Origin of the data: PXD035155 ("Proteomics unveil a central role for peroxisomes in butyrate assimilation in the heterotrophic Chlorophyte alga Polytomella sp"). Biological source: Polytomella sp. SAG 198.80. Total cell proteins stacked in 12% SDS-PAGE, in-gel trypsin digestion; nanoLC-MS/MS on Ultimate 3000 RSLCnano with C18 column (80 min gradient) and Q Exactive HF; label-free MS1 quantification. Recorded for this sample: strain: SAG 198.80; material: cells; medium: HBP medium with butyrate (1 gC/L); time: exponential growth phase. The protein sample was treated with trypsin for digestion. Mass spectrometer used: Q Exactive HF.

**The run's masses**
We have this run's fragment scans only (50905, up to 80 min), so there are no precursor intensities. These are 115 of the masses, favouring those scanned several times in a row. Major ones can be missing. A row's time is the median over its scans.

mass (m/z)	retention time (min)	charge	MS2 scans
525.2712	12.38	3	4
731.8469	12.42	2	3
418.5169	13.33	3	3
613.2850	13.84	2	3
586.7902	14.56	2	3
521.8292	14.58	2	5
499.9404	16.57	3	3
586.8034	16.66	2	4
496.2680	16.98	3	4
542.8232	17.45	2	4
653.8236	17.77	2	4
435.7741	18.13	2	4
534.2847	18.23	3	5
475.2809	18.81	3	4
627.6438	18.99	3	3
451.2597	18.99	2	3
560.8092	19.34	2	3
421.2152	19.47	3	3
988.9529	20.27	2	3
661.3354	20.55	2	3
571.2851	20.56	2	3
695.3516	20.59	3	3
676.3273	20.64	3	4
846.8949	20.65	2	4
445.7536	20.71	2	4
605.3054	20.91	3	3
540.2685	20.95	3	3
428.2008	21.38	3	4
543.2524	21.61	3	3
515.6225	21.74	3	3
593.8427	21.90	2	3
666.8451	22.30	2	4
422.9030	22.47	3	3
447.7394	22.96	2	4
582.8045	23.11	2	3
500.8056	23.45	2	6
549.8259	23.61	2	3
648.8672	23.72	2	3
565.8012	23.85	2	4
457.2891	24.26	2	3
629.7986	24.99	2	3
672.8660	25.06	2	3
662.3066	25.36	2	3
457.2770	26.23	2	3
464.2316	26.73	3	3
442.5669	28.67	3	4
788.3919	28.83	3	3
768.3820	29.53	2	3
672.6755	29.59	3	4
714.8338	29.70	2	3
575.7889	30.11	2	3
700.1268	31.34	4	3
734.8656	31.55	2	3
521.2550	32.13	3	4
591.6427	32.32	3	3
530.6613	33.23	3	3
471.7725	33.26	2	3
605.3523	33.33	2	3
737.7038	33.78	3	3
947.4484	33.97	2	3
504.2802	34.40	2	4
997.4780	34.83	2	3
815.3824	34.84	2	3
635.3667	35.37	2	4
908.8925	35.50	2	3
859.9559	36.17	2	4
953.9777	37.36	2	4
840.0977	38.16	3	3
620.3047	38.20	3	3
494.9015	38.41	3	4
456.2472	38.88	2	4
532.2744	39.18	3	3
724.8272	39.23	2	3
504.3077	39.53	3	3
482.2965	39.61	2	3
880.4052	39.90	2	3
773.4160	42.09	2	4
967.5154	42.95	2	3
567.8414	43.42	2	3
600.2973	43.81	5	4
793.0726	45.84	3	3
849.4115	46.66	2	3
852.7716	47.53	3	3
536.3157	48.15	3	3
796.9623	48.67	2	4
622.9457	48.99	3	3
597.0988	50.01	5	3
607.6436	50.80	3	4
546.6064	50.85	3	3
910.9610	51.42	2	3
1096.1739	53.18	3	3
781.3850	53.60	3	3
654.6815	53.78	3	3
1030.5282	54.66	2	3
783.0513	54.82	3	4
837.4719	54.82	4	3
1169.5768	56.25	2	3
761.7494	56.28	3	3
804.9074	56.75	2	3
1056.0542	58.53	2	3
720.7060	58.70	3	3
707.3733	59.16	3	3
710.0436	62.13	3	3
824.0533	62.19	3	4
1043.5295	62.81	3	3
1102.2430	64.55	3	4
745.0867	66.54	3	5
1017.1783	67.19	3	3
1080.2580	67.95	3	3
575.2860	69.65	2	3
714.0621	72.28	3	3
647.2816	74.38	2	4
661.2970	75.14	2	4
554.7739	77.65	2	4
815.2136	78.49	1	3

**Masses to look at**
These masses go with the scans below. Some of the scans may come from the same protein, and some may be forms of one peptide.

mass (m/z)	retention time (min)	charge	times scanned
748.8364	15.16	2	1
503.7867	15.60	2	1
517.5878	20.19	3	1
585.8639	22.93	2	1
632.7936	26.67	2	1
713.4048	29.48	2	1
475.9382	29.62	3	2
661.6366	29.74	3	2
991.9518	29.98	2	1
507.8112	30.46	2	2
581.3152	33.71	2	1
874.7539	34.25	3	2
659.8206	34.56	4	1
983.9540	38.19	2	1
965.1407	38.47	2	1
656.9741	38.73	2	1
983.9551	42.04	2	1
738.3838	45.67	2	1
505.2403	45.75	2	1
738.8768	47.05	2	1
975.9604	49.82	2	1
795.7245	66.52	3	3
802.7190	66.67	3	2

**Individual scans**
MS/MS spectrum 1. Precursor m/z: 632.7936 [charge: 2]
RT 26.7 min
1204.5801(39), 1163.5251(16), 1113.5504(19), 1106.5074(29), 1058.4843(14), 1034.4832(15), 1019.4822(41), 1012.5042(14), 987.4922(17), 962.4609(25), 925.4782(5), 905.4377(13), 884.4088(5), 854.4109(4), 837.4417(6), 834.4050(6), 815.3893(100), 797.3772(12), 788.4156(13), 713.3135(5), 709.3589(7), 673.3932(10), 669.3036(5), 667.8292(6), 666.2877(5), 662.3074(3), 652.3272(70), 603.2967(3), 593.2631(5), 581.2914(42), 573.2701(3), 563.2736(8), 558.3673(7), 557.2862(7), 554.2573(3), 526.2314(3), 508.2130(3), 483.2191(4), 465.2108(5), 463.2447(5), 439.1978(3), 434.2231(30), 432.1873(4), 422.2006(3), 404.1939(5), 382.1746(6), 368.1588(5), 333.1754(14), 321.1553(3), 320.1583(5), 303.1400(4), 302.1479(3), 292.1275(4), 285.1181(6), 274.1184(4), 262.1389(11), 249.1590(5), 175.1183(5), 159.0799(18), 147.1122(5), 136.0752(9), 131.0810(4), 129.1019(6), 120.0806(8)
Sequence: TGSGFYAFTADK (confidence 99%)
Source protein: 3-hydroxyacyl-CoA dehydrogenase (PPAR00522_LOCUS4198, A0A7S0UTE4, Polytomella parva)
Assigned peaks: 120.0806 imm. F, 129.1019 y1-H2O, 131.0810 a2, 136.0752 imm. Y, 147.1122 y1, 262.1389 y2, 274.1184 int. SGF-H2O, 285.1181 b4-H2O, 292.1275 int. SGF, 302.1479 int. AFT-H2O, 320.1583 int. AFT, 333.1754 y3, 368.1588 int. GFY, 382.1746 int. FYA, 432.1873 b5-H2O, 434.2231 y4, 439.1978 int. GFYA, 483.2191 int. YAFT, 573.2701 y11-H2O++, 581.2914 y5, 652.3272 y6, 666.2877 b7-H2O, 797.3772 y7-H2O, 815.3893 y7, 962.4609 y8, 1019.4822 y9, 1106.5074 y10, 1163.5251 y11

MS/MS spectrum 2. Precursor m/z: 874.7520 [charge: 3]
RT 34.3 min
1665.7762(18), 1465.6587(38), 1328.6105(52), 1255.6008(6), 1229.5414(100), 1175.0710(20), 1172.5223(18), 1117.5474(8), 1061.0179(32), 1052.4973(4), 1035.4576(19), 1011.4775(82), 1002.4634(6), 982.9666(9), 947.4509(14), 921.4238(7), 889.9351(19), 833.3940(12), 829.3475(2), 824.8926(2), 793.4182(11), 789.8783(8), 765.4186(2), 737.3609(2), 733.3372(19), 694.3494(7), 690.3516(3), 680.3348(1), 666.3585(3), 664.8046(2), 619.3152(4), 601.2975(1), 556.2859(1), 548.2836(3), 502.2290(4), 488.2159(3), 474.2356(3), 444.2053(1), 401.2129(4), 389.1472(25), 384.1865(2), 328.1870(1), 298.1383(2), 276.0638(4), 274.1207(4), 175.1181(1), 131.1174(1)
Sequence: LC[Carbamidomethyl]DLVGADISLHVGHNC[Carbamidomethyl]AAAFPER (confidence 99%)
Source protein: 3-hydroxyacyl-CoA dehydrogenase (PPAR00522_LOCUS4198, A0A7S0UTE4, Polytomella parva)
Assigned peaks: 175.1181 y1, 274.1207 b2, 276.0638 int. C[Carbamidomethyl]D, 328.1870 int. DLV, 384.1865 y3-NH3, 389.1472 b3, 401.2129 y3, 474.2356 a4, 488.2159 int. C[Carbamidomethyl]DLV, 502.2290 b4, 548.2836 y4, 601.2975 b5, 619.3152 y5, 664.8046 y12++, 690.3516 y6, 733.3372 y13++, 789.8783 y14++, 833.3940 y15++, 889.9351 y16++, 921.4238 y8, 947.4509 y17++, 982.9666 y18++, 1002.4634 b19++, 1011.4775 y19++, 1035.4576 y9, 1052.4973 y20-NH3++, 1061.0179 y20++, 1117.5474 y21++, 1172.5223 y10, 1175.0710 y22++, 1229.5414 y11, 1328.6105 y12, 1465.6587 y13, 1665.7762 y15

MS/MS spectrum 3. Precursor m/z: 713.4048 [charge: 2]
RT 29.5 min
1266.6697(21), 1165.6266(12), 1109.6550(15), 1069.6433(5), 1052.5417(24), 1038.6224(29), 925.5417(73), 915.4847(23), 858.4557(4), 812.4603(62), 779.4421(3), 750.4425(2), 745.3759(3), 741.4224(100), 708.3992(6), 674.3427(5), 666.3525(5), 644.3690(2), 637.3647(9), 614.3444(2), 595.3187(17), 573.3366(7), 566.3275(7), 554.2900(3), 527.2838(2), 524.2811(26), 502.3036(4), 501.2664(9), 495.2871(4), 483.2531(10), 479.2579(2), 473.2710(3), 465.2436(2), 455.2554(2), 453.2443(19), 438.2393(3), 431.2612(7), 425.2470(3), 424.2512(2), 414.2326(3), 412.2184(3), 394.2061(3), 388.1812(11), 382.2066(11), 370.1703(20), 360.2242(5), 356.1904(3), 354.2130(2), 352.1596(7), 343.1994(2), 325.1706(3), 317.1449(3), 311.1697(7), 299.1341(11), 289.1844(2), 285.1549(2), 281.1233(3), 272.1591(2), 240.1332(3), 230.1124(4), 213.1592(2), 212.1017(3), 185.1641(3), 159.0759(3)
Sequence: SAASAILAPAAAAAAAK (confidence 99%)
Source protein: 3-hydroxyacyl-CoA dehydrogenase (PPAR00522_LOCUS4198, A0A7S0UTE4, Polytomella parva)
Assigned peaks: 159.0759 b2, 212.1017 b3-H2O, 230.1124 b3, 240.1332 int. APA, 272.1591 y3-NH3, 285.1549 int. AAAA, 289.1844 y3, 299.1341 b4-H2O, 311.1697 int. APAA, 317.1449 b4, 343.1994 y4-NH3, 360.2242 y4, 370.1703 b5-H2O, 382.2066 int. PAAAA, 388.1812 b5, 414.2326 y5-NH3, 431.2612 y5, 453.2443 int. PAAAAA, 473.2710 a6, 483.2531 b6-H2O, 501.2664 b6, 502.3036 y6, 573.3366 y7, 614.3444 b7, 644.3690 y8, 741.4224 y9, 812.4603 y10, 925.5417 y11, 1038.6224 y12, 1109.6550 y13

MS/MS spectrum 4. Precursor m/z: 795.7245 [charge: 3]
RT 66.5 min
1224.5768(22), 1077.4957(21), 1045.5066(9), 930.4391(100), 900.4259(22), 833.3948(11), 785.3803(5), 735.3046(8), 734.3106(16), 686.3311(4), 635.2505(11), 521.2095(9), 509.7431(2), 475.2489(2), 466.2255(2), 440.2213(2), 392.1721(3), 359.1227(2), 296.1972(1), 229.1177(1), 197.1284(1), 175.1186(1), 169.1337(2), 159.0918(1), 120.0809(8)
Sequence: LTDQDIVDFIFFPVVNEGC[Carbamidomethyl]R picked at isotope +1 (confidence 99%)
Source protein: 3-hydroxyacyl-CoA dehydrogenase (PPAR00522_LOCUS4198, A0A7S0UTE4, Polytomella parva)
Assigned peaks: 120.0809 imm. F, 175.1186 y1, 197.1284 b2-H2O, 229.1177 int. DI, 296.1972 int. PVV, 392.1721 y3, 475.2489 int. IVDF, 521.2095 y4, 635.2505 y5, 686.3311 b6, 734.3106 y6, 833.3948 y7, 900.4259 b8, 930.4391 y8, 1077.4957 y9, 1224.5768 y10

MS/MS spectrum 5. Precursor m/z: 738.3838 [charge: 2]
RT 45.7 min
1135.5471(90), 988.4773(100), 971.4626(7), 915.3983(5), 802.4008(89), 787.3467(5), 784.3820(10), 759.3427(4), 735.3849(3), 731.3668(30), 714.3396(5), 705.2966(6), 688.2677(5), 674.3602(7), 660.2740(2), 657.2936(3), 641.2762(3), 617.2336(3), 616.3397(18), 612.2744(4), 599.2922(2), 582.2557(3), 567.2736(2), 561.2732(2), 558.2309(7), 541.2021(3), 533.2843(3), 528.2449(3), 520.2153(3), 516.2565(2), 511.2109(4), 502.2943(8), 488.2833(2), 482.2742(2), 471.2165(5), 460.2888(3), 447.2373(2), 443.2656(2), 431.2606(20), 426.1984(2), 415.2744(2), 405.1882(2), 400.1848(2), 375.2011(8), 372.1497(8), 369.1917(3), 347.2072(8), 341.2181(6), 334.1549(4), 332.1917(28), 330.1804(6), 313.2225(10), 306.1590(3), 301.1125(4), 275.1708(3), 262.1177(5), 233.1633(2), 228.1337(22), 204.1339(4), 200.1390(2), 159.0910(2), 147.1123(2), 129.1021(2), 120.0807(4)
Sequence: GGLIFWADNAVGAGK (confidence 99%)
Source protein: 3-hydroxyacyl-CoA dehydrogenase (PPAR00522_LOCUS4198, A0A7S0UTE4, Polytomella parva)
Assigned peaks: 120.0807 imm. F, 129.1021 y1-H2O, 147.1123 y1, 159.0910 imm. W, 200.1390 a3, 204.1339 y2, 228.1337 b3, 275.1708 y3, 301.1125 int. ADN, 306.1590 int. FW-CO, 313.2225 a4, 332.1917 y4, 334.1549 int. FW, 341.2181 b4, 372.1497 int. ADNA, 405.1882 int. FWA, 431.2606 y5, 447.2373 int. IFW, 460.2888 a5, 488.2833 b5, 502.2943 y6, 520.2153 int. FWAD, 616.3397 y7, 674.3602 b6, 714.3396 y8-NH3, 731.3668 y8, 802.4008 y9, 971.4626 y10-NH3, 988.4773 y10, 1135.5471 y11

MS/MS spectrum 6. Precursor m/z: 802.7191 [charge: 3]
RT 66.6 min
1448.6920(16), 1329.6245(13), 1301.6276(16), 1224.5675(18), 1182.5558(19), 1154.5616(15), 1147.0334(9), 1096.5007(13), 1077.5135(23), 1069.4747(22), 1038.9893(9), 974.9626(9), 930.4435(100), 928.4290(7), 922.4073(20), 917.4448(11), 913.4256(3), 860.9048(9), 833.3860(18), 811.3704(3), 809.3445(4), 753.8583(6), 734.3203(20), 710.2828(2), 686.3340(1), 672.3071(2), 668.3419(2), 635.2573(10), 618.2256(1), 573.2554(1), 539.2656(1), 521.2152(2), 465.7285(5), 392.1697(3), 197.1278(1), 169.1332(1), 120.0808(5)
Sequence: LTDQDIVDFIFFPVVNEGC[Carbamidomethyl]R + a sodium ion in place of a proton (+21.982 Da) (site open) (confidence 90%)
Source protein: 3-hydroxyacyl-CoA dehydrogenase (PPAR00522_LOCUS4198, A0A7S0UTE4, Polytomella parva)
Assigned peaks: 120.0808 imm. F, 197.1278 b2-H2O, 392.1697 y3, 465.7285 y8++, 521.2152 y4, 539.2656 y9++, 573.2554 b5, 618.2256 y5-NH3, 635.2573 y5, 686.3340 b6, 734.3203 y6, 811.3704 y13++, 833.3860 y7, 860.9048 y14++, 913.4256 y8-NH3, 917.4448 y15++, 922.4073 b8, 930.4435 y8, 974.9626 y16++, 1038.9893 y17++, 1069.4747 b9, 1077.5135 y9, 1096.5007 y18++, 1147.0334 y19++, 1154.5616 a10, 1182.5558 b10, 1224.5675 y10, 1301.6276 a11, 1329.6245 b11

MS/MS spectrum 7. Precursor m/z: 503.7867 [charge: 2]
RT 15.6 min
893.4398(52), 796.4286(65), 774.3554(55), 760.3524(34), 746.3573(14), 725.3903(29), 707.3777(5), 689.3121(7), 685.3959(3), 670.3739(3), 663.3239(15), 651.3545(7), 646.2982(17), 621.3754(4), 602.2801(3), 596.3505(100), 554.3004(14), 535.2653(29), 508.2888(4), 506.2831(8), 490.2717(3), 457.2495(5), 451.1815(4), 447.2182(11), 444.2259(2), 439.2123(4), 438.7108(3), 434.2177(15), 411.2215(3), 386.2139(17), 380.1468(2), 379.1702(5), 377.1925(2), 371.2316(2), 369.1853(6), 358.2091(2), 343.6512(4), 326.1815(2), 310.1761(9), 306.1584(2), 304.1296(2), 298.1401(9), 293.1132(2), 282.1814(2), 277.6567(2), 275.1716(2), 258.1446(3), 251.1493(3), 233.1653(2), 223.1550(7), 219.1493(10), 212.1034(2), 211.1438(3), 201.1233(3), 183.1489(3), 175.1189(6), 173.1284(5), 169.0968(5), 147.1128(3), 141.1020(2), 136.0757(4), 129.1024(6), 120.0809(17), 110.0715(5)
Sequence: LPAEPIPGGR (confidence 99%)
Source protein: Ribosome biogenesis regulatory protein (PPAR00522_LOCUS7694, A0A7S0V0R9, Polytomella parva)
Assigned peaks: 175.1189 y1, 183.1489 a2, 211.1438 b2, 212.1034 int. PGG, 282.1814 b3, 298.1401 int. PAE, 369.1853 y4-NH3, 386.2139 y4, 411.2215 b4, 596.3505 y6, 707.3777 y7-H2O, 725.3903 y7, 796.4286 y8

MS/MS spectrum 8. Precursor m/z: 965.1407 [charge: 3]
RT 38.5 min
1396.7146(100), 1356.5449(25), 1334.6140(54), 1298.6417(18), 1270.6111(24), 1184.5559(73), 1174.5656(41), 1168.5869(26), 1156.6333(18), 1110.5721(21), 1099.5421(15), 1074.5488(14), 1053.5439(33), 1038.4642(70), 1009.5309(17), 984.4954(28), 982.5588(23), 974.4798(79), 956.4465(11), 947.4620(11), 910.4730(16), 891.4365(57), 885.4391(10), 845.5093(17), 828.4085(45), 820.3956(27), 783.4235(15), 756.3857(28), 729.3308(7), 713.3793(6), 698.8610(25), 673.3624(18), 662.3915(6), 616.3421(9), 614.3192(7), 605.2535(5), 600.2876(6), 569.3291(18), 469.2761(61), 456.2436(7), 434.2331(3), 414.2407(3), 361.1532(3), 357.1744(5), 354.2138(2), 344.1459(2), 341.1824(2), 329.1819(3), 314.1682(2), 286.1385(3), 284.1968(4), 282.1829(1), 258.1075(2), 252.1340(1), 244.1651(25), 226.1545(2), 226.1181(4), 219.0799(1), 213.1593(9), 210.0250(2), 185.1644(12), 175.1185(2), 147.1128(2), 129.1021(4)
Sequence: VIAEGVVDKAADLDVC[Carbamidomethyl]TVM[Oxidation]AM[Oxidation]GFPQPK (confidence 99%)
Source protein: 3-hydroxyacyl-CoA dehydrogenase (PPAR00522_LOCUS4198, A0A7S0UTE4, Polytomella parva)
Assigned peaks: 129.1021 y1-H2O, 147.1128 y1, 185.1644 a2, 213.1593 b2, 219.0799 int. M[Oxidation]A, 226.1181 int. PQ, 226.1545 y2-H2O, 244.1651 y2, 258.1075 int. AEG, 284.1968 b3, 286.1385 int. EGV, 314.1682 int. IAE, 344.1459 int. DLD, 354.2138 y3-H2O, 357.1744 int. AEGV, 361.1532 int. VC[Carbamidomethyl]T, 469.2761 y4, 569.3291 b6, 616.3421 y5, 673.3624 y6, 698.8610 b14++, 783.4235 b8, 820.3956 y7, 828.4085 b16++, 891.4365 y8, 956.4465 y17++, 974.4798 y9-CH4SO, 982.5588 b10, 1038.4642 y9, 1334.6140 y12-CH4SO, 1396.7146 b14

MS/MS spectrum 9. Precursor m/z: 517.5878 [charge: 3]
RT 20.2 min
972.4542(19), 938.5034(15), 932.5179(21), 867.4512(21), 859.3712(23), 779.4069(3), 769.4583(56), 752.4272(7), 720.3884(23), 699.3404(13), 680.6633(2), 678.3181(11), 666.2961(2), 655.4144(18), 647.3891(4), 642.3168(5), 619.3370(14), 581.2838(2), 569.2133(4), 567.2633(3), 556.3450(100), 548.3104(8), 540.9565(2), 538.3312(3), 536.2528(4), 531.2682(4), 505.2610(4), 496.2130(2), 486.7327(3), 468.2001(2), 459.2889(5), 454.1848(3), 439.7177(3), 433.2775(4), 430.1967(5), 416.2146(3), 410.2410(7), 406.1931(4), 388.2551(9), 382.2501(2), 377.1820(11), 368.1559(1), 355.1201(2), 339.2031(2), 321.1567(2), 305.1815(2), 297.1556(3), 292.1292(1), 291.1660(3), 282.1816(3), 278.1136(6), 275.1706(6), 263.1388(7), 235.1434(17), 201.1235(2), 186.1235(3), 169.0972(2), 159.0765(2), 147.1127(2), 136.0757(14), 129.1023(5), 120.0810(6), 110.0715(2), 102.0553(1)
Relative to scan 1, this peptide measures about 286.17 Da heavier. Shared peaks include that scan's y1. Shifted by that mass: scan 1's y2 to 548.3104 (y5 here), y3 to 619.3370 (y6 here), y4 to 720.3884 (y7 here), y5 to 867.4512 (y8 here), y6 to 938.5034 (y9 here).
Sequence: TGSGFYAFTADKTGK (confidence 99%)
Source protein: 3-hydroxyacyl-CoA dehydrogenase (PPAR00522_LOCUS4198, A0A7S0UTE4, Polytomella parva)
Assigned peaks: 120.0810 imm. F, 129.1023 y1-H2O, 136.0757 imm. Y, 147.1127 y1, 159.0765 b2, 186.1235 y2-H2O, 292.1292 int. SGF, 305.1815 y3, 416.2146 int. TADK, 433.2775 y4, 548.3104 y5, 619.3370 y6, 666.2961 b7-H2O, 720.3884 y7, 867.4512 y8, 938.5034 y9

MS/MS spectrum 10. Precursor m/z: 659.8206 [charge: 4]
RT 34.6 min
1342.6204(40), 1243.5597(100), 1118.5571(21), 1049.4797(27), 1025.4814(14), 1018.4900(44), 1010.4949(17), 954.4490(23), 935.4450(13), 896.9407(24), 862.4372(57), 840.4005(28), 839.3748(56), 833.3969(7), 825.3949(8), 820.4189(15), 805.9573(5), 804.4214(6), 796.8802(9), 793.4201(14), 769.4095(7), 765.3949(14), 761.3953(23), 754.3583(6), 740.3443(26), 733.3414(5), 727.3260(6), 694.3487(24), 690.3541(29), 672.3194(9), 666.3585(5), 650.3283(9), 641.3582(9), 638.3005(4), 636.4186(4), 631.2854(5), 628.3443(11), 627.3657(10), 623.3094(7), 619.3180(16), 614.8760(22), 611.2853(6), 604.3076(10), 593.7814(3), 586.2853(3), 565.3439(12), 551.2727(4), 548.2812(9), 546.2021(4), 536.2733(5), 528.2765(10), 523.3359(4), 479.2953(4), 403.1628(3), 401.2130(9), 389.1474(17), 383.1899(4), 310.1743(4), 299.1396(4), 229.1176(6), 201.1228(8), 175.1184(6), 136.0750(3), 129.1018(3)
Compared with scan 2, the neutral mass is about 14.02 Da heavier. The peaks in common include scan 2's b3, y1, y3, y4, y5 and y6. Moved by the same mass, divided by the ion's charge: scan 2's y8 to 935.4450, y9 to 1049.4797, y11 to 1243.5597, y12 to 1342.6204, y13++ to 740.3443.
Sequence: LC[Carbamidomethyl]DLVGADISLHVGHNC[Propionamide]AAAFPER (confidence 90%)
Source protein: 3-hydroxyacyl-CoA dehydrogenase (PPAR00522_LOCUS4198, A0A7S0UTE4, Polytomella parva)
Assigned peaks: 175.1184 y1, 201.1228 int. IS, 229.1176 int. DL, 389.1474 b3, 401.2130 y3, 548.2812 y4, 593.7814 y10++, 619.3180 y5, 690.3541 y6, 740.3443 y13++, 761.3953 y7, 796.8802 y14++, 840.4005 y15++, 896.9407 y16++, 935.4450 y8, 954.4490 y17++, 1018.4900 y19++, 1049.4797 y9, 1243.5597 y11, 1342.6204 y12

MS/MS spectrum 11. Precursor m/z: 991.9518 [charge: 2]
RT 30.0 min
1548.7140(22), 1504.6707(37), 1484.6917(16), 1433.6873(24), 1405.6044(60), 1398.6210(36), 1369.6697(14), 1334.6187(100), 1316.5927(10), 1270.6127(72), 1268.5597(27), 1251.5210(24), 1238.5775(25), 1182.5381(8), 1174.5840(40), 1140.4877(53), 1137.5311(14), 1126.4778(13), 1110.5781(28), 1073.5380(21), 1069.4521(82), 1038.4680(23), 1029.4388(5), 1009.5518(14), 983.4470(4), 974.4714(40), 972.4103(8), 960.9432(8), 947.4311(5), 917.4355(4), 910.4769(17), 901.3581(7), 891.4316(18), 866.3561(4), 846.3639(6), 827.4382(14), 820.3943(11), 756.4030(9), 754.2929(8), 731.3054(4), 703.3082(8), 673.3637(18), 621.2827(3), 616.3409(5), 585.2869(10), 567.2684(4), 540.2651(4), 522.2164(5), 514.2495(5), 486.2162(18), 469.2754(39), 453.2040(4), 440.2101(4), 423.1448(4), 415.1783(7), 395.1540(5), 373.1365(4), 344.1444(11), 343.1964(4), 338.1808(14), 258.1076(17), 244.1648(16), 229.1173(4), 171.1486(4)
Relative to scan 8, this peptide measures about 910.51 Da lighter. Recurring here: scan 8's y2, y4, y5, y6, y7, y8 and y9.
Sequence: AADLDVC[Carbamidomethyl]TVM[Oxidation]AM[Oxidation]GFPQPK (confidence 99%)
Source protein: 3-hydroxyacyl-CoA dehydrogenase (PPAR00522_LOCUS4198, A0A7S0UTE4, Polytomella parva)
Assigned peaks: 244.1648 y2, 258.1076 b3, 344.1444 int. DLD, 415.1783 int. ADLD, 469.2754 y4, 486.2162 b5, 567.2684 b6-H2O, 585.2869 b6, 616.3409 y5, 673.3637 y6, 756.4030 y7-CH4SO, 820.3943 y7, 827.4382 y8-CH4SO, 846.3639 b8, 891.4316 y8, 947.4311 y17-H2O++, 974.4714 y9-CH4SO, 983.4470 parent-NH3++, 1038.4680 y9, 1073.5380 y10-CH4SO, 1137.5311 y10, 1174.5840 y11-CH4SO, 1238.5775 y11, 1334.6187 y12-CH4SO, 1398.6210 y12, 1433.6873 y13-CH4SO, 1548.7140 y14-CH4SO
Another precursor seems to contribute: VVSDGYVTDDSGTGIVHQAPAFGEDDYR [z=3] - 338.1808 y2, 453.2040 y3, 621.2827 b6, 754.2929 y6, 901.3581 y7, 1069.4521 y9, 1140.4877 y10, 1405.6044 y12, 1504.6707 y13

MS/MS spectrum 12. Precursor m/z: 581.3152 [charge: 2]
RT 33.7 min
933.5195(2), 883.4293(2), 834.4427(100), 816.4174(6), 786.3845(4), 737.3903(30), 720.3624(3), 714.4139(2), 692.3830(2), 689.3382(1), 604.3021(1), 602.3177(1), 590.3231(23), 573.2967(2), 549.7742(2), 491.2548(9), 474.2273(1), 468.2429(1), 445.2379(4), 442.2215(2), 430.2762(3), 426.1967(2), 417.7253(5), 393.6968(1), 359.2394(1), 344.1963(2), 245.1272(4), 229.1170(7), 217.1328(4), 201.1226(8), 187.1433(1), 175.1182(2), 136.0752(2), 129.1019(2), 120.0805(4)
Sequence: DLVPFVTQSR (confidence 99%)
Source protein: 3-hydroxyacyl-CoA dehydrogenase (PPAR00522_LOCUS4198, A0A7S0UTE4, Polytomella parva)
Assigned peaks: 120.0805 imm. F, 175.1182 y1, 201.1226 a2, 217.1328 int. PF-CO, 229.1170 b2, 245.1272 int. PF, 344.1963 int. VPF, 417.7253 y7++, 474.2273 y4-NH3, 491.2548 y4, 573.2967 y5-NH3, 590.3231 y5, 720.3624 y6-NH3, 737.3903 y6, 834.4427 y7, 933.5195 y8

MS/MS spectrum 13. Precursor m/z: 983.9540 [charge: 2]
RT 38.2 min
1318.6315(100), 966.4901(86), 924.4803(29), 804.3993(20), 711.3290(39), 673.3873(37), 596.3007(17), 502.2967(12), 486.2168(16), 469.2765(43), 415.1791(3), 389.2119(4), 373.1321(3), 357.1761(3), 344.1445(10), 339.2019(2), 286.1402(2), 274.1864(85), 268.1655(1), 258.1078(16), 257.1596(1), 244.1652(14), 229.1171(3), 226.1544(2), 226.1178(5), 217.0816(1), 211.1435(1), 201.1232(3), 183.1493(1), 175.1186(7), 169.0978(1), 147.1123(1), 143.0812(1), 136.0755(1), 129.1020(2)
Against scan 11, this peptide measures about 16.00 Da lighter. Recurring here: scan 11's b3, b5, y2 and y4. Shifted by that mass: that scan's y7 to 804.3993.
Sequence: AADLDVC[Carbamidomethyl]TVM[Oxidation]AMGFPQPK (confidence 85%); none of these (confidence 15%)
Source protein: 3-hydroxyacyl-CoA dehydrogenase (PPAR00522_LOCUS4198, A0A7S0UTE4, Polytomella parva)
Assigned peaks: 129.1020 y1-H2O, 143.0812 b2, 147.1123 y1, 226.1544 y2-H2O, 244.1652 y2, 258.1078 b3, 469.2765 y4, 486.2168 b5, 804.3993 y7, 1318.6315 y12-CH4SO

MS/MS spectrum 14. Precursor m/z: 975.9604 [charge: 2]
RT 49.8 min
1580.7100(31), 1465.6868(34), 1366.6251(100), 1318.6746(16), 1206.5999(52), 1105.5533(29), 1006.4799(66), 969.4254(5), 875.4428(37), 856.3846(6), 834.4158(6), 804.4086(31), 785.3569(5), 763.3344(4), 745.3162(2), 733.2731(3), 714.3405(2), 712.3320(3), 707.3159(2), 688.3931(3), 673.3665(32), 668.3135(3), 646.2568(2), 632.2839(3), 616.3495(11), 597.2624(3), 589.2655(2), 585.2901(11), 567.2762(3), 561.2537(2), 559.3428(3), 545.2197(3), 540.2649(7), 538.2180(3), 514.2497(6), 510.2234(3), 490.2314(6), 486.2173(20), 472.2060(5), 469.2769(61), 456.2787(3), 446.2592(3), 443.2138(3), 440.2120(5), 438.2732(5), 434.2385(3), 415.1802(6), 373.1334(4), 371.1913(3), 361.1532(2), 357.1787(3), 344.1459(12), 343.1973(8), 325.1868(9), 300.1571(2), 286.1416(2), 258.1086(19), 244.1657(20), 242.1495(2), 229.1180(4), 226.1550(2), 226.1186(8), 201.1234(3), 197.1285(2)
Compared with scan 13, the neutral mass is about 15.99 Da lighter. Recurring here: that scan's b3, b5, y2, y4 and y7.
Sequence: AADLDVC[Carbamidomethyl]TVMAMGFPQPK (confidence 99%)
Source protein: 3-hydroxyacyl-CoA dehydrogenase (PPAR00522_LOCUS4198, A0A7S0UTE4, Polytomella parva)
Assigned peaks: 201.1234 int. TV, 226.1186 int. PQ, 226.1550 y2-H2O, 229.1180 int. DL, 244.1657 y2, 258.1086 b3, 300.1571 int. ADL, 343.1973 a4, 344.1459 int. DLD, 361.1532 int. VC[Carbamidomethyl]T, 371.1913 b4, 415.1802 int. ADLD, 443.2138 int. DLDV, 469.2769 y4, 486.2173 b5, 567.2762 b6-H2O, 585.2901 b6, 616.3495 y5, 673.3665 y6, 745.3162 b7, 804.4086 y7, 875.4428 y8, 1006.4799 y9, 1105.5533 y10, 1206.5999 y11, 1366.6251 y12, 1465.6868 y13, 1580.7100 y14

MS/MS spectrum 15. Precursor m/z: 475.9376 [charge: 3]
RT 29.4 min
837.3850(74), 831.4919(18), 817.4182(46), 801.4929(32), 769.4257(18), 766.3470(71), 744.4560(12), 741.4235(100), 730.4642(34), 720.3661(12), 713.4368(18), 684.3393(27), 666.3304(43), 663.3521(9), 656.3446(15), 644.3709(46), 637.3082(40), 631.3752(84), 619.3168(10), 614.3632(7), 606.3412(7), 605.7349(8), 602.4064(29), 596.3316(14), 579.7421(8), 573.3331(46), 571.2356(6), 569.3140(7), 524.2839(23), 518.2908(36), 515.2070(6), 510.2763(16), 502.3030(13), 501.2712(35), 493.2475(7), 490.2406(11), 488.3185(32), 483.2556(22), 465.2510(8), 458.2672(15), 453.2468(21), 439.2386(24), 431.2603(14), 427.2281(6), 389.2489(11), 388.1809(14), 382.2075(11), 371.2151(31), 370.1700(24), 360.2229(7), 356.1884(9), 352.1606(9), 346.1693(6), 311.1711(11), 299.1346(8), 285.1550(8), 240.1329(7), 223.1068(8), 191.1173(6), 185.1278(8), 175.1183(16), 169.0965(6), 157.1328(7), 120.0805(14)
Same neutral mass as scan 3, in a different charge state and at about the same time. Shared peaks include that scan's b5, y4, y5, y7, y8 and y9.
Sequence: SAASAILAPAAAAAAAK (confidence 99%)
Source protein: 3-hydroxyacyl-CoA dehydrogenase (PPAR00522_LOCUS4198, A0A7S0UTE4, Polytomella parva)
Assigned peaks: 240.1329 int. APA, 285.1550 int. AAAA, 299.1346 b4-H2O, 311.1711 int. APAA, 360.2229 y4, 370.1700 b5-H2O, 371.2151 y9++, 382.2075 int. PAAAA, 388.1809 b5, 431.2603 y5, 453.2468 int. PAAAAA, 483.2556 b6-H2O, 573.3331 y7, 644.3709 y8, 741.4235 y9

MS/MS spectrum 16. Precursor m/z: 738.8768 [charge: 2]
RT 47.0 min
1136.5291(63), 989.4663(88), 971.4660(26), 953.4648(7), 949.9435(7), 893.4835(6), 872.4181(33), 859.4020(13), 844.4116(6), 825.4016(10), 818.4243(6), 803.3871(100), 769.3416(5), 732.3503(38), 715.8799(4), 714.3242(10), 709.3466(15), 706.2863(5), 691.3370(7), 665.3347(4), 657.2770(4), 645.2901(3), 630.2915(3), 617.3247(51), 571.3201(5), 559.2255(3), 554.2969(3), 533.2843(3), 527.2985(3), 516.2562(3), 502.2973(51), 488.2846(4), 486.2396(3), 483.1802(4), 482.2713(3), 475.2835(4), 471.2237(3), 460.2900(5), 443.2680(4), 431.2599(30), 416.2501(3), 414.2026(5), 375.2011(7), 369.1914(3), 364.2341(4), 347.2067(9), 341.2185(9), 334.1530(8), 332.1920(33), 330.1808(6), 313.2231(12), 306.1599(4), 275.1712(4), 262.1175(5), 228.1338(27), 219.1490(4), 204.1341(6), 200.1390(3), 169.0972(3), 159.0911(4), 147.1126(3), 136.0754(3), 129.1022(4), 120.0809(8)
Relative to scan 5, this peptide measures about 0.99 Da heavier. Shared peaks include scan 5's b4, b5, y1, y2, y3, y4, y5 and y6. Shifted by that mass: scan 5's y7 to 617.3247, y8 to 732.3503, y9 to 803.3871, y10 to 989.4663, y11 to 1136.5291.
Sequence: GGLIFWADN[Deamidated]AVGAGK (confidence 99%)
Source protein: 3-hydroxyacyl-CoA dehydrogenase (PPAR00522_LOCUS4198, A0A7S0UTE4, Polytomella parva)
Assigned peaks: 120.0809 imm. F, 129.1022 y1-H2O, 147.1126 y1, 159.0911 imm. W, 200.1390 a3, 204.1341 y2, 228.1338 b3, 275.1712 y3, 306.1599 int. FW-CO, 313.2231 a4, 332.1920 y4, 334.1530 int. FW, 341.2185 b4, 431.2599 y5, 460.2900 a5, 488.2846 b5, 502.2973 y6, 617.3247 y7, 732.3503 y8, 803.3871 y9, 989.4663 y10, 1136.5291 y11

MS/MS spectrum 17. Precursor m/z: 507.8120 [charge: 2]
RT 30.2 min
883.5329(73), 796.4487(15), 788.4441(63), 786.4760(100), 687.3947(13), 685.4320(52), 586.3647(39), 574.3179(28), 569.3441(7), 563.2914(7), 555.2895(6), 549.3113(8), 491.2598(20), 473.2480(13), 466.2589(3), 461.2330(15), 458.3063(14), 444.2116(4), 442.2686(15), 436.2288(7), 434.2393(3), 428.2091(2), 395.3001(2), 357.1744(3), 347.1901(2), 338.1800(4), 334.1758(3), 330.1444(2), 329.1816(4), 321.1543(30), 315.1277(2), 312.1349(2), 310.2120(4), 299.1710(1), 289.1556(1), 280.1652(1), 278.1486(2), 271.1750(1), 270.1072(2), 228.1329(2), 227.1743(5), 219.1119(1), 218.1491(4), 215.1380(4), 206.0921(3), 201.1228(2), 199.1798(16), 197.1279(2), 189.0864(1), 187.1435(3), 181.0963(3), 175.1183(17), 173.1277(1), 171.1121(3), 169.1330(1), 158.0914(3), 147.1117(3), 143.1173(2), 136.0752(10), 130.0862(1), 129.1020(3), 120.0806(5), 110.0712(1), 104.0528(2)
Sequence: LLTLLNEAK (confidence 99%)
Source protein: 3-hydroxyacyl-CoA dehydrogenase (PPAR00522_LOCUS4198, A0A7S0UTE4, Polytomella parva)
Assigned peaks: 129.1020 y1-H2O, 130.0862 y1-NH3, 147.1117 y1, 199.1798 a2, 201.1228 y2-NH3, 218.1491 y2, 227.1743 b2, 310.2120 b3-H2O, 315.1277 int. NEA, 329.1816 y3-H2O, 347.1901 y3, 357.1744 int. LNE, 428.2091 int. LNEA, 442.2686 y8-H2O++, 444.2116 y4-NH3, 461.2330 y4, 574.3179 y5, 687.3947 y6, 788.4441 y7

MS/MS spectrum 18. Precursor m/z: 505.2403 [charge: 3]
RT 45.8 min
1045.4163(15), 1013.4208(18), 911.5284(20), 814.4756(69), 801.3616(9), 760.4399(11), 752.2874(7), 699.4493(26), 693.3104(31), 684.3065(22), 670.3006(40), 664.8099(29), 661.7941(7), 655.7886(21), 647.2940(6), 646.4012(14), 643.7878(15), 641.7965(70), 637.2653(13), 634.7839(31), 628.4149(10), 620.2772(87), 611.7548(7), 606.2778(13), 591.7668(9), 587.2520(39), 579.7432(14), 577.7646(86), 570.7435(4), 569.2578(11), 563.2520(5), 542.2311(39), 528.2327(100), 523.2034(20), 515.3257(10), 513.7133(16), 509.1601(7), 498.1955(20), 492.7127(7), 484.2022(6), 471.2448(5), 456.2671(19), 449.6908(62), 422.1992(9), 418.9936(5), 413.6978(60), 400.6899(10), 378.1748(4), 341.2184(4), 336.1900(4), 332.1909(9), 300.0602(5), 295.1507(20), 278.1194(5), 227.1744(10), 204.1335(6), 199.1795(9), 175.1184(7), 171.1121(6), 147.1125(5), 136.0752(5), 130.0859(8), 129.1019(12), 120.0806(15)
Sequence: GGLIFWADNAVGAGK with a calcium ion in place of two protons (+37.947 Da); the site is not settled (confidence 40%); none of these (confidence 60%)
Source protein: 3-hydroxyacyl-CoA dehydrogenase (PPAR00522_LOCUS4198, A0A7S0UTE4, Polytomella parva), if the peptide is right
Assigned peaks: 120.0806 imm. F, 129.1019 y1-H2O, 130.0859 y1-NH3, 147.1125 y1, 204.1335 y2, 332.1909 y4, 341.2184 b4, 513.7133 y10++, 587.2520 y11++, 634.7839 y12-H2O++, 643.7878 y12++, 752.2874 y8-NH3

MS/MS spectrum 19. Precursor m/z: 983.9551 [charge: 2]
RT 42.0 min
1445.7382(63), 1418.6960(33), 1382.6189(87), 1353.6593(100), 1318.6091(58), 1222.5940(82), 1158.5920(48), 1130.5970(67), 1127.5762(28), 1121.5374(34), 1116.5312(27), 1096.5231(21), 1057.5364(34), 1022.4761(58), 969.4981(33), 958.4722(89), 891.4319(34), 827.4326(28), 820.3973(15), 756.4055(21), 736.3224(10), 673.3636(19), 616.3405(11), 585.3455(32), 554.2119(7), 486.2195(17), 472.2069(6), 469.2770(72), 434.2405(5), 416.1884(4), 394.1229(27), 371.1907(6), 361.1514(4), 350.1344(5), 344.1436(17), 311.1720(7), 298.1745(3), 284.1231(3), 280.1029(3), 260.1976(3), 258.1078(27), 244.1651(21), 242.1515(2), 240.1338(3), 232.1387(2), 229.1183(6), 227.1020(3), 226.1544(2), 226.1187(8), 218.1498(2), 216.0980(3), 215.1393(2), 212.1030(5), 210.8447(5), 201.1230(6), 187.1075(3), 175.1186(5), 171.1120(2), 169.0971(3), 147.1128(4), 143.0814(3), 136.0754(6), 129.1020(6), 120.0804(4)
Same precursor as scan 13, but 4 min later. A modification may sit on another residue here, which would move the fragments between the two sites. Recurring here: that scan's b2, b3, b5, y1, y2 and y4.
Sequence: AADLDVC[Carbamidomethyl]TVMAM[Oxidation]GFPQPK (confidence 99%)
Source protein: 3-hydroxyacyl-CoA dehydrogenase (PPAR00522_LOCUS4198, A0A7S0UTE4, Polytomella parva)
Assigned peaks: 120.0804 imm. F, 129.1020 y1-H2O, 143.0814 b2, 147.1128 y1, 226.1544 y2-H2O, 244.1651 y2, 258.1078 b3, 344.1436 int. DLD, 361.1514 int. VC[Carbamidomethyl]T, 371.1907 b4, 469.2770 y4, 486.2195 b5, 616.3405 y5, 673.3636 y6, 756.4055 y7-CH4SO, 820.3973 y7, 827.4326 y8-CH4SO, 891.4319 y8, 958.4722 y9-CH4SO, 1022.4761 y9, 1121.5374 y10, 1158.5920 y11-CH4SO, 1222.5940 y11, 1382.6189 y12

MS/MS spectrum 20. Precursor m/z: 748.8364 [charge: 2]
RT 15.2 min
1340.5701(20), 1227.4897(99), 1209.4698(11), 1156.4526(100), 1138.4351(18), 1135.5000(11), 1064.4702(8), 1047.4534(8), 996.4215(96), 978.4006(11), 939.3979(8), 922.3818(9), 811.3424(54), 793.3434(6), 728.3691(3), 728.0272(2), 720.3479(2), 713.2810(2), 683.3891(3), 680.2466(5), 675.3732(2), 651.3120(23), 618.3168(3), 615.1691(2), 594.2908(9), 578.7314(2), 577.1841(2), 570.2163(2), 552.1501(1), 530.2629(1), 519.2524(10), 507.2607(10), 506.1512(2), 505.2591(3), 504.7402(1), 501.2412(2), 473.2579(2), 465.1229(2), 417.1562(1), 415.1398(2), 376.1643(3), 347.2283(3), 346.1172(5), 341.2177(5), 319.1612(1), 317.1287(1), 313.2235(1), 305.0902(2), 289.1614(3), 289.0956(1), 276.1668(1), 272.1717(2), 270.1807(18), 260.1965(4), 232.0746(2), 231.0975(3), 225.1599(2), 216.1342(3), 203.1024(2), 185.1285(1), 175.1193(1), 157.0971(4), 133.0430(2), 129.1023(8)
Sequence: GVLAC[Carbamidomethyl]GQC[Carbamidomethyl]GSC[Carbamidomethyl]SKL (confidence 99%)
Source protein: 3-hydroxyacyl-CoA dehydrogenase (PPAR00522_LOCUS4198, A0A7S0UTE4, Polytomella parva)
Assigned peaks: 129.1023 a2, 133.0430 imm. C(cam), 157.0971 b2, 185.1285 int. LA, 216.1342 int. SK, 232.0746 int. AC[Carbamidomethyl], 260.1965 y2, 270.1807 b3, 289.0956 int. QC[Carbamidomethyl], 305.0902 int. C[Carbamidomethyl]GS, 313.2235 a4, 341.2177 b4, 346.1172 int. C[Carbamidomethyl]GQ, 347.2283 y3, 376.1643 int. C[Carbamidomethyl]SK, 417.1562 int. AC[Carbamidomethyl]GQ, 465.1229 int. C[Carbamidomethyl]GSC[Carbamidomethyl], 506.1512 int. C[Carbamidomethyl]GQC[Carbamidomethyl], 507.2607 y4, 570.2163 y10-NH3++, 578.7314 y10++, 594.2908 y5, 651.3120 y6, 811.3424 y7, 922.3818 y8-NH3, 939.3979 y8, 996.4215 y9, 1138.4351 y10-H2O, 1156.4526 y10, 1209.4698 y11-H2O, 1227.4897 y11, 1340.5701 y12

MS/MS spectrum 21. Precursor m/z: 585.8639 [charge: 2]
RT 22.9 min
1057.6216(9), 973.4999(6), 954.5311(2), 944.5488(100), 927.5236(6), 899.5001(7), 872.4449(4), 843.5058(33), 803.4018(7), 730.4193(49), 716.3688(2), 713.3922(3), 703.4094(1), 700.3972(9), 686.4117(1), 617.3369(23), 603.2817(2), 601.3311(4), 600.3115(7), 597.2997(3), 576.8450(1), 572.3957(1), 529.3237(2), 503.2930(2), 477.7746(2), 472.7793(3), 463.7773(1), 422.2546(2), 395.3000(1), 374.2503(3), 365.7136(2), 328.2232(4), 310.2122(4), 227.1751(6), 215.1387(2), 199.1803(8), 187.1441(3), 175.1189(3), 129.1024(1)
Relative to scan 17, the neutral mass is about 156.10 Da heavier. Recurring here: that scan's b2. Shifted by that mass: scan 17's y2 to 374.2503 (y3 here), y3 to 503.2930 (y4 here), y4 to 617.3369 (y5 here), y5 to 730.4193 (y6 here), y6 to 843.5058 (y7 here).
Sequence: LLTLLNEAKR (confidence 99%)
Source protein: 3-hydroxyacyl-CoA dehydrogenase (PPAR00522_LOCUS4198, A0A7S0UTE4, Polytomella parva)
Assigned peaks: 175.1189 y1, 187.1441 int. LT-CO, 199.1803 a2, 215.1387 int. LT, 227.1751 b2, 310.2122 b3-H2O, 328.2232 b3, 365.7136 y6++, 374.2503 y3, 422.2546 y7++, 463.7773 y8-H2O++, 472.7793 y8++, 503.2930 y4, 529.3237 y9++, 600.3115 y5-NH3, 617.3369 y5, 713.3922 y6-NH3, 730.4193 y6, 843.5058 y7, 927.5236 y8-NH3, 944.5488 y8

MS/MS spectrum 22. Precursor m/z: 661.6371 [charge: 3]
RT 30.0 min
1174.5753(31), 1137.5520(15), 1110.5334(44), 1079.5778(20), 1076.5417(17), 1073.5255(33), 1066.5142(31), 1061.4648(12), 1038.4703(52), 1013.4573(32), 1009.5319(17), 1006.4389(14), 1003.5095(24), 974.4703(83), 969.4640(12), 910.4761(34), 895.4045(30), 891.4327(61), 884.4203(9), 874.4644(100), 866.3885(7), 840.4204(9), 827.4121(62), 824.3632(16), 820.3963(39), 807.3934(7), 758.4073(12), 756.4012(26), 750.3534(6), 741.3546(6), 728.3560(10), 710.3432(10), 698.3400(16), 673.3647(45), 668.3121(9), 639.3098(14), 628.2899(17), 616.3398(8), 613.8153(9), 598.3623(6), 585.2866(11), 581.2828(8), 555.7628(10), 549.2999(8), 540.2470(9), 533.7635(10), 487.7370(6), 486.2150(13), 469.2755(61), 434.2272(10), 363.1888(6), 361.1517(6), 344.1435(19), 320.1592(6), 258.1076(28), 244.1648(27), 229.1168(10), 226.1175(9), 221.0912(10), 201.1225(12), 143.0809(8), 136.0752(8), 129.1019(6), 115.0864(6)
Same neutral mass as scan 11, in a different charge state and at about the same time. Recurring here: scan 11's b6, y2, y4, y5, y6, y7, y8 and y9.
Sequence: AADLDVC[Carbamidomethyl]TVM[Oxidation]AM[Oxidation]GFPQPK (confidence 99%)
Source protein: 3-hydroxyacyl-CoA dehydrogenase (PPAR00522_LOCUS4198, A0A7S0UTE4, Polytomella parva)
Assigned peaks: 115.0864 a2, 129.1019 y1-H2O, 143.0809 b2, 244.1648 y2, 258.1076 b3, 344.1435 int. DLD, 361.1517 int. VC[Carbamidomethyl]T, 469.2755 y4, 486.2150 b5, 585.2866 b6, 616.3398 y5, 673.3647 y6, 756.4012 y7-CH4SO, 820.3963 y7, 891.4327 y8, 974.4703 y9-CH4SO, 1038.4703 y9

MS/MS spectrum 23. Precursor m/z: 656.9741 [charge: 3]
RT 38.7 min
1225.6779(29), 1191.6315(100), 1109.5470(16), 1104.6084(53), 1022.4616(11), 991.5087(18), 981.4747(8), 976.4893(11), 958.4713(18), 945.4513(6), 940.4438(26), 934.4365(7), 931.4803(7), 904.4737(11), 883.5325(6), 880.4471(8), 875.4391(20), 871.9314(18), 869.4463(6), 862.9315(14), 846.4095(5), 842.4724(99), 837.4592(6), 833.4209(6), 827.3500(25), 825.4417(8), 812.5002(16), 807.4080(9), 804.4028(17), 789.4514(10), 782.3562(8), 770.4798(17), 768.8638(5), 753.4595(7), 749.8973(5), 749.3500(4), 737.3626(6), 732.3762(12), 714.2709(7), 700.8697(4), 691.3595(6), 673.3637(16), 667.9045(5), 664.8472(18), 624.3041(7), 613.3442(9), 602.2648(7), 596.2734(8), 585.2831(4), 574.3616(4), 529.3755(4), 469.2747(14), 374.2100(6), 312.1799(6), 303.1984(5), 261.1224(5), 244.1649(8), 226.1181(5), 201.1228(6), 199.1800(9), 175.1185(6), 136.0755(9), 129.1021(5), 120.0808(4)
Sequence: AADLDVC[Carbamidomethyl]TVM[Oxidation]AMGFPQPK picked at isotope +2 (confidence 90%)
Source protein: 3-hydroxyacyl-CoA dehydrogenase (PPAR00522_LOCUS4198, A0A7S0UTE4, Polytomella parva)
Assigned peaks: 120.0808 imm. F, 129.1021 y1-H2O, 244.1649 y2, 469.2747 y4, 585.2831 b6, 673.3637 y6, 804.4028 y7, 875.4391 y8, 958.4713 y9-CH4SO

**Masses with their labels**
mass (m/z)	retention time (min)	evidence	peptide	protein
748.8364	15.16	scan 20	GVLAC[Carbamidomethyl]GQC[Carbamidomethyl]GSC[Carbamidomethyl]SKL	3-hydroxyacyl-CoA dehydrogenase (A0A7S0UTE4)
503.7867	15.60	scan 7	LPAEPIPGGR	Ribosome biogenesis regulatory protein (A0A7S0V0R9)
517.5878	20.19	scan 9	TGSGFYAFTADKTGK	3-hydroxyacyl-CoA dehydrogenase (A0A7S0UTE4)
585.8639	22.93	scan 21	LLTLLNEAKR	3-hydroxyacyl-CoA dehydrogenase (A0A7S0UTE4)
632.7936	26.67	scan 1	TGSGFYAFTADK	3-hydroxyacyl-CoA dehydrogenase (A0A7S0UTE4)
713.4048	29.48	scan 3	SAASAILAPAAAAAAAK	3-hydroxyacyl-CoA dehydrogenase (A0A7S0UTE4)
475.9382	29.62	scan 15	SAASAILAPAAAAAAAK	3-hydroxyacyl-CoA dehydrogenase (A0A7S0UTE4)
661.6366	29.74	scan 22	AADLDVC[Carbamidomethyl]TVM[Oxidation]AM[Oxidation]GFPQPK	3-hydroxyacyl-CoA dehydrogenase (A0A7S0UTE4)
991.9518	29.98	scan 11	AADLDVC[Carbamidomethyl]TVM[Oxidation]AM[Oxidation]GFPQPK	3-hydroxyacyl-CoA dehydrogenase (A0A7S0UTE4)
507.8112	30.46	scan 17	LLTLLNEAK	3-hydroxyacyl-CoA dehydrogenase (A0A7S0UTE4)
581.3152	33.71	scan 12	DLVPFVTQSR	3-hydroxyacyl-CoA dehydrogenase (A0A7S0UTE4)
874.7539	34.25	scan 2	LC[Carbamidomethyl]DLVGADISLHVGHNC[Carbamidomethyl]AAAFPER	3-hydroxyacyl-CoA dehydrogenase (A0A7S0UTE4)
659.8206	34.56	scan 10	LC[Carbamidomethyl]DLVGADISLHVGHNC[Propionamide]AAAFPER	3-hydroxyacyl-CoA dehydrogenase (A0A7S0UTE4)
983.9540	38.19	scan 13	AADLDVC[Carbamidomethyl]TVM[Oxidation]AMGFPQPK	3-hydroxyacyl-CoA dehydrogenase (A0A7S0UTE4)
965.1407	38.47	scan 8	VIAEGVVDKAADLDVC[Carbamidomethyl]TVM[Oxidation]AM[Oxidation]GFPQPK	3-hydroxyacyl-CoA dehydrogenase (A0A7S0UTE4)
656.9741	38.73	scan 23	AADLDVC[Carbamidomethyl]TVM[Oxidation]AMGFPQPK picked at isotope +2	3-hydroxyacyl-CoA dehydrogenase (A0A7S0UTE4)
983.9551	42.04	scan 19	AADLDVC[Carbamidomethyl]TVMAM[Oxidation]GFPQPK	3-hydroxyacyl-CoA dehydrogenase (A0A7S0UTE4)
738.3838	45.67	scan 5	GGLIFWADNAVGAGK	3-hydroxyacyl-CoA dehydrogenase (A0A7S0UTE4)
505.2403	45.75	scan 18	GGLIFWADNAVGAGK, carrying a calcium ion in place of two protons (+37.947 Da) at an undetermined site (only a guess)	3-hydroxyacyl-CoA dehydrogenase (A0A7S0UTE4), if the peptide is right
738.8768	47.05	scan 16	GGLIFWADN[Deamidated]AVGAGK	3-hydroxyacyl-CoA dehydrogenase (A0A7S0UTE4)
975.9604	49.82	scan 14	AADLDVC[Carbamidomethyl]TVMAMGFPQPK	3-hydroxyacyl-CoA dehydrogenase (A0A7S0UTE4)
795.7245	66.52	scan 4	LTDQDIVDFIFFPVVNEGC[Carbamidomethyl]R picked at isotope +1	3-hydroxyacyl-CoA dehydrogenase (A0A7S0UTE4)
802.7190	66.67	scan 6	LTDQDIVDFIFFPVVNEGC[Carbamidomethyl]R + a sodium ion in place of a proton (+21.982 Da) (site open)	3-hydroxyacyl-CoA dehydrogenase (A0A7S0UTE4)

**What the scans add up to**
- Scans 1, 2, 3, 4, 5, 6, 8, 9, 10, 11, 12, 13, 14, 15, 16, 17, 19, 20, 21, 22 and 23: 12 peptides of 3-hydroxyacyl-CoA dehydrogenase (PPAR00522_LOCUS4198, A0A7S0UTE4, Polytomella parva). These scans cover residues 537-560, 566-575, 580-594, 603-691 and 734-747 of its 747 residues. Scan 18 may belong here too.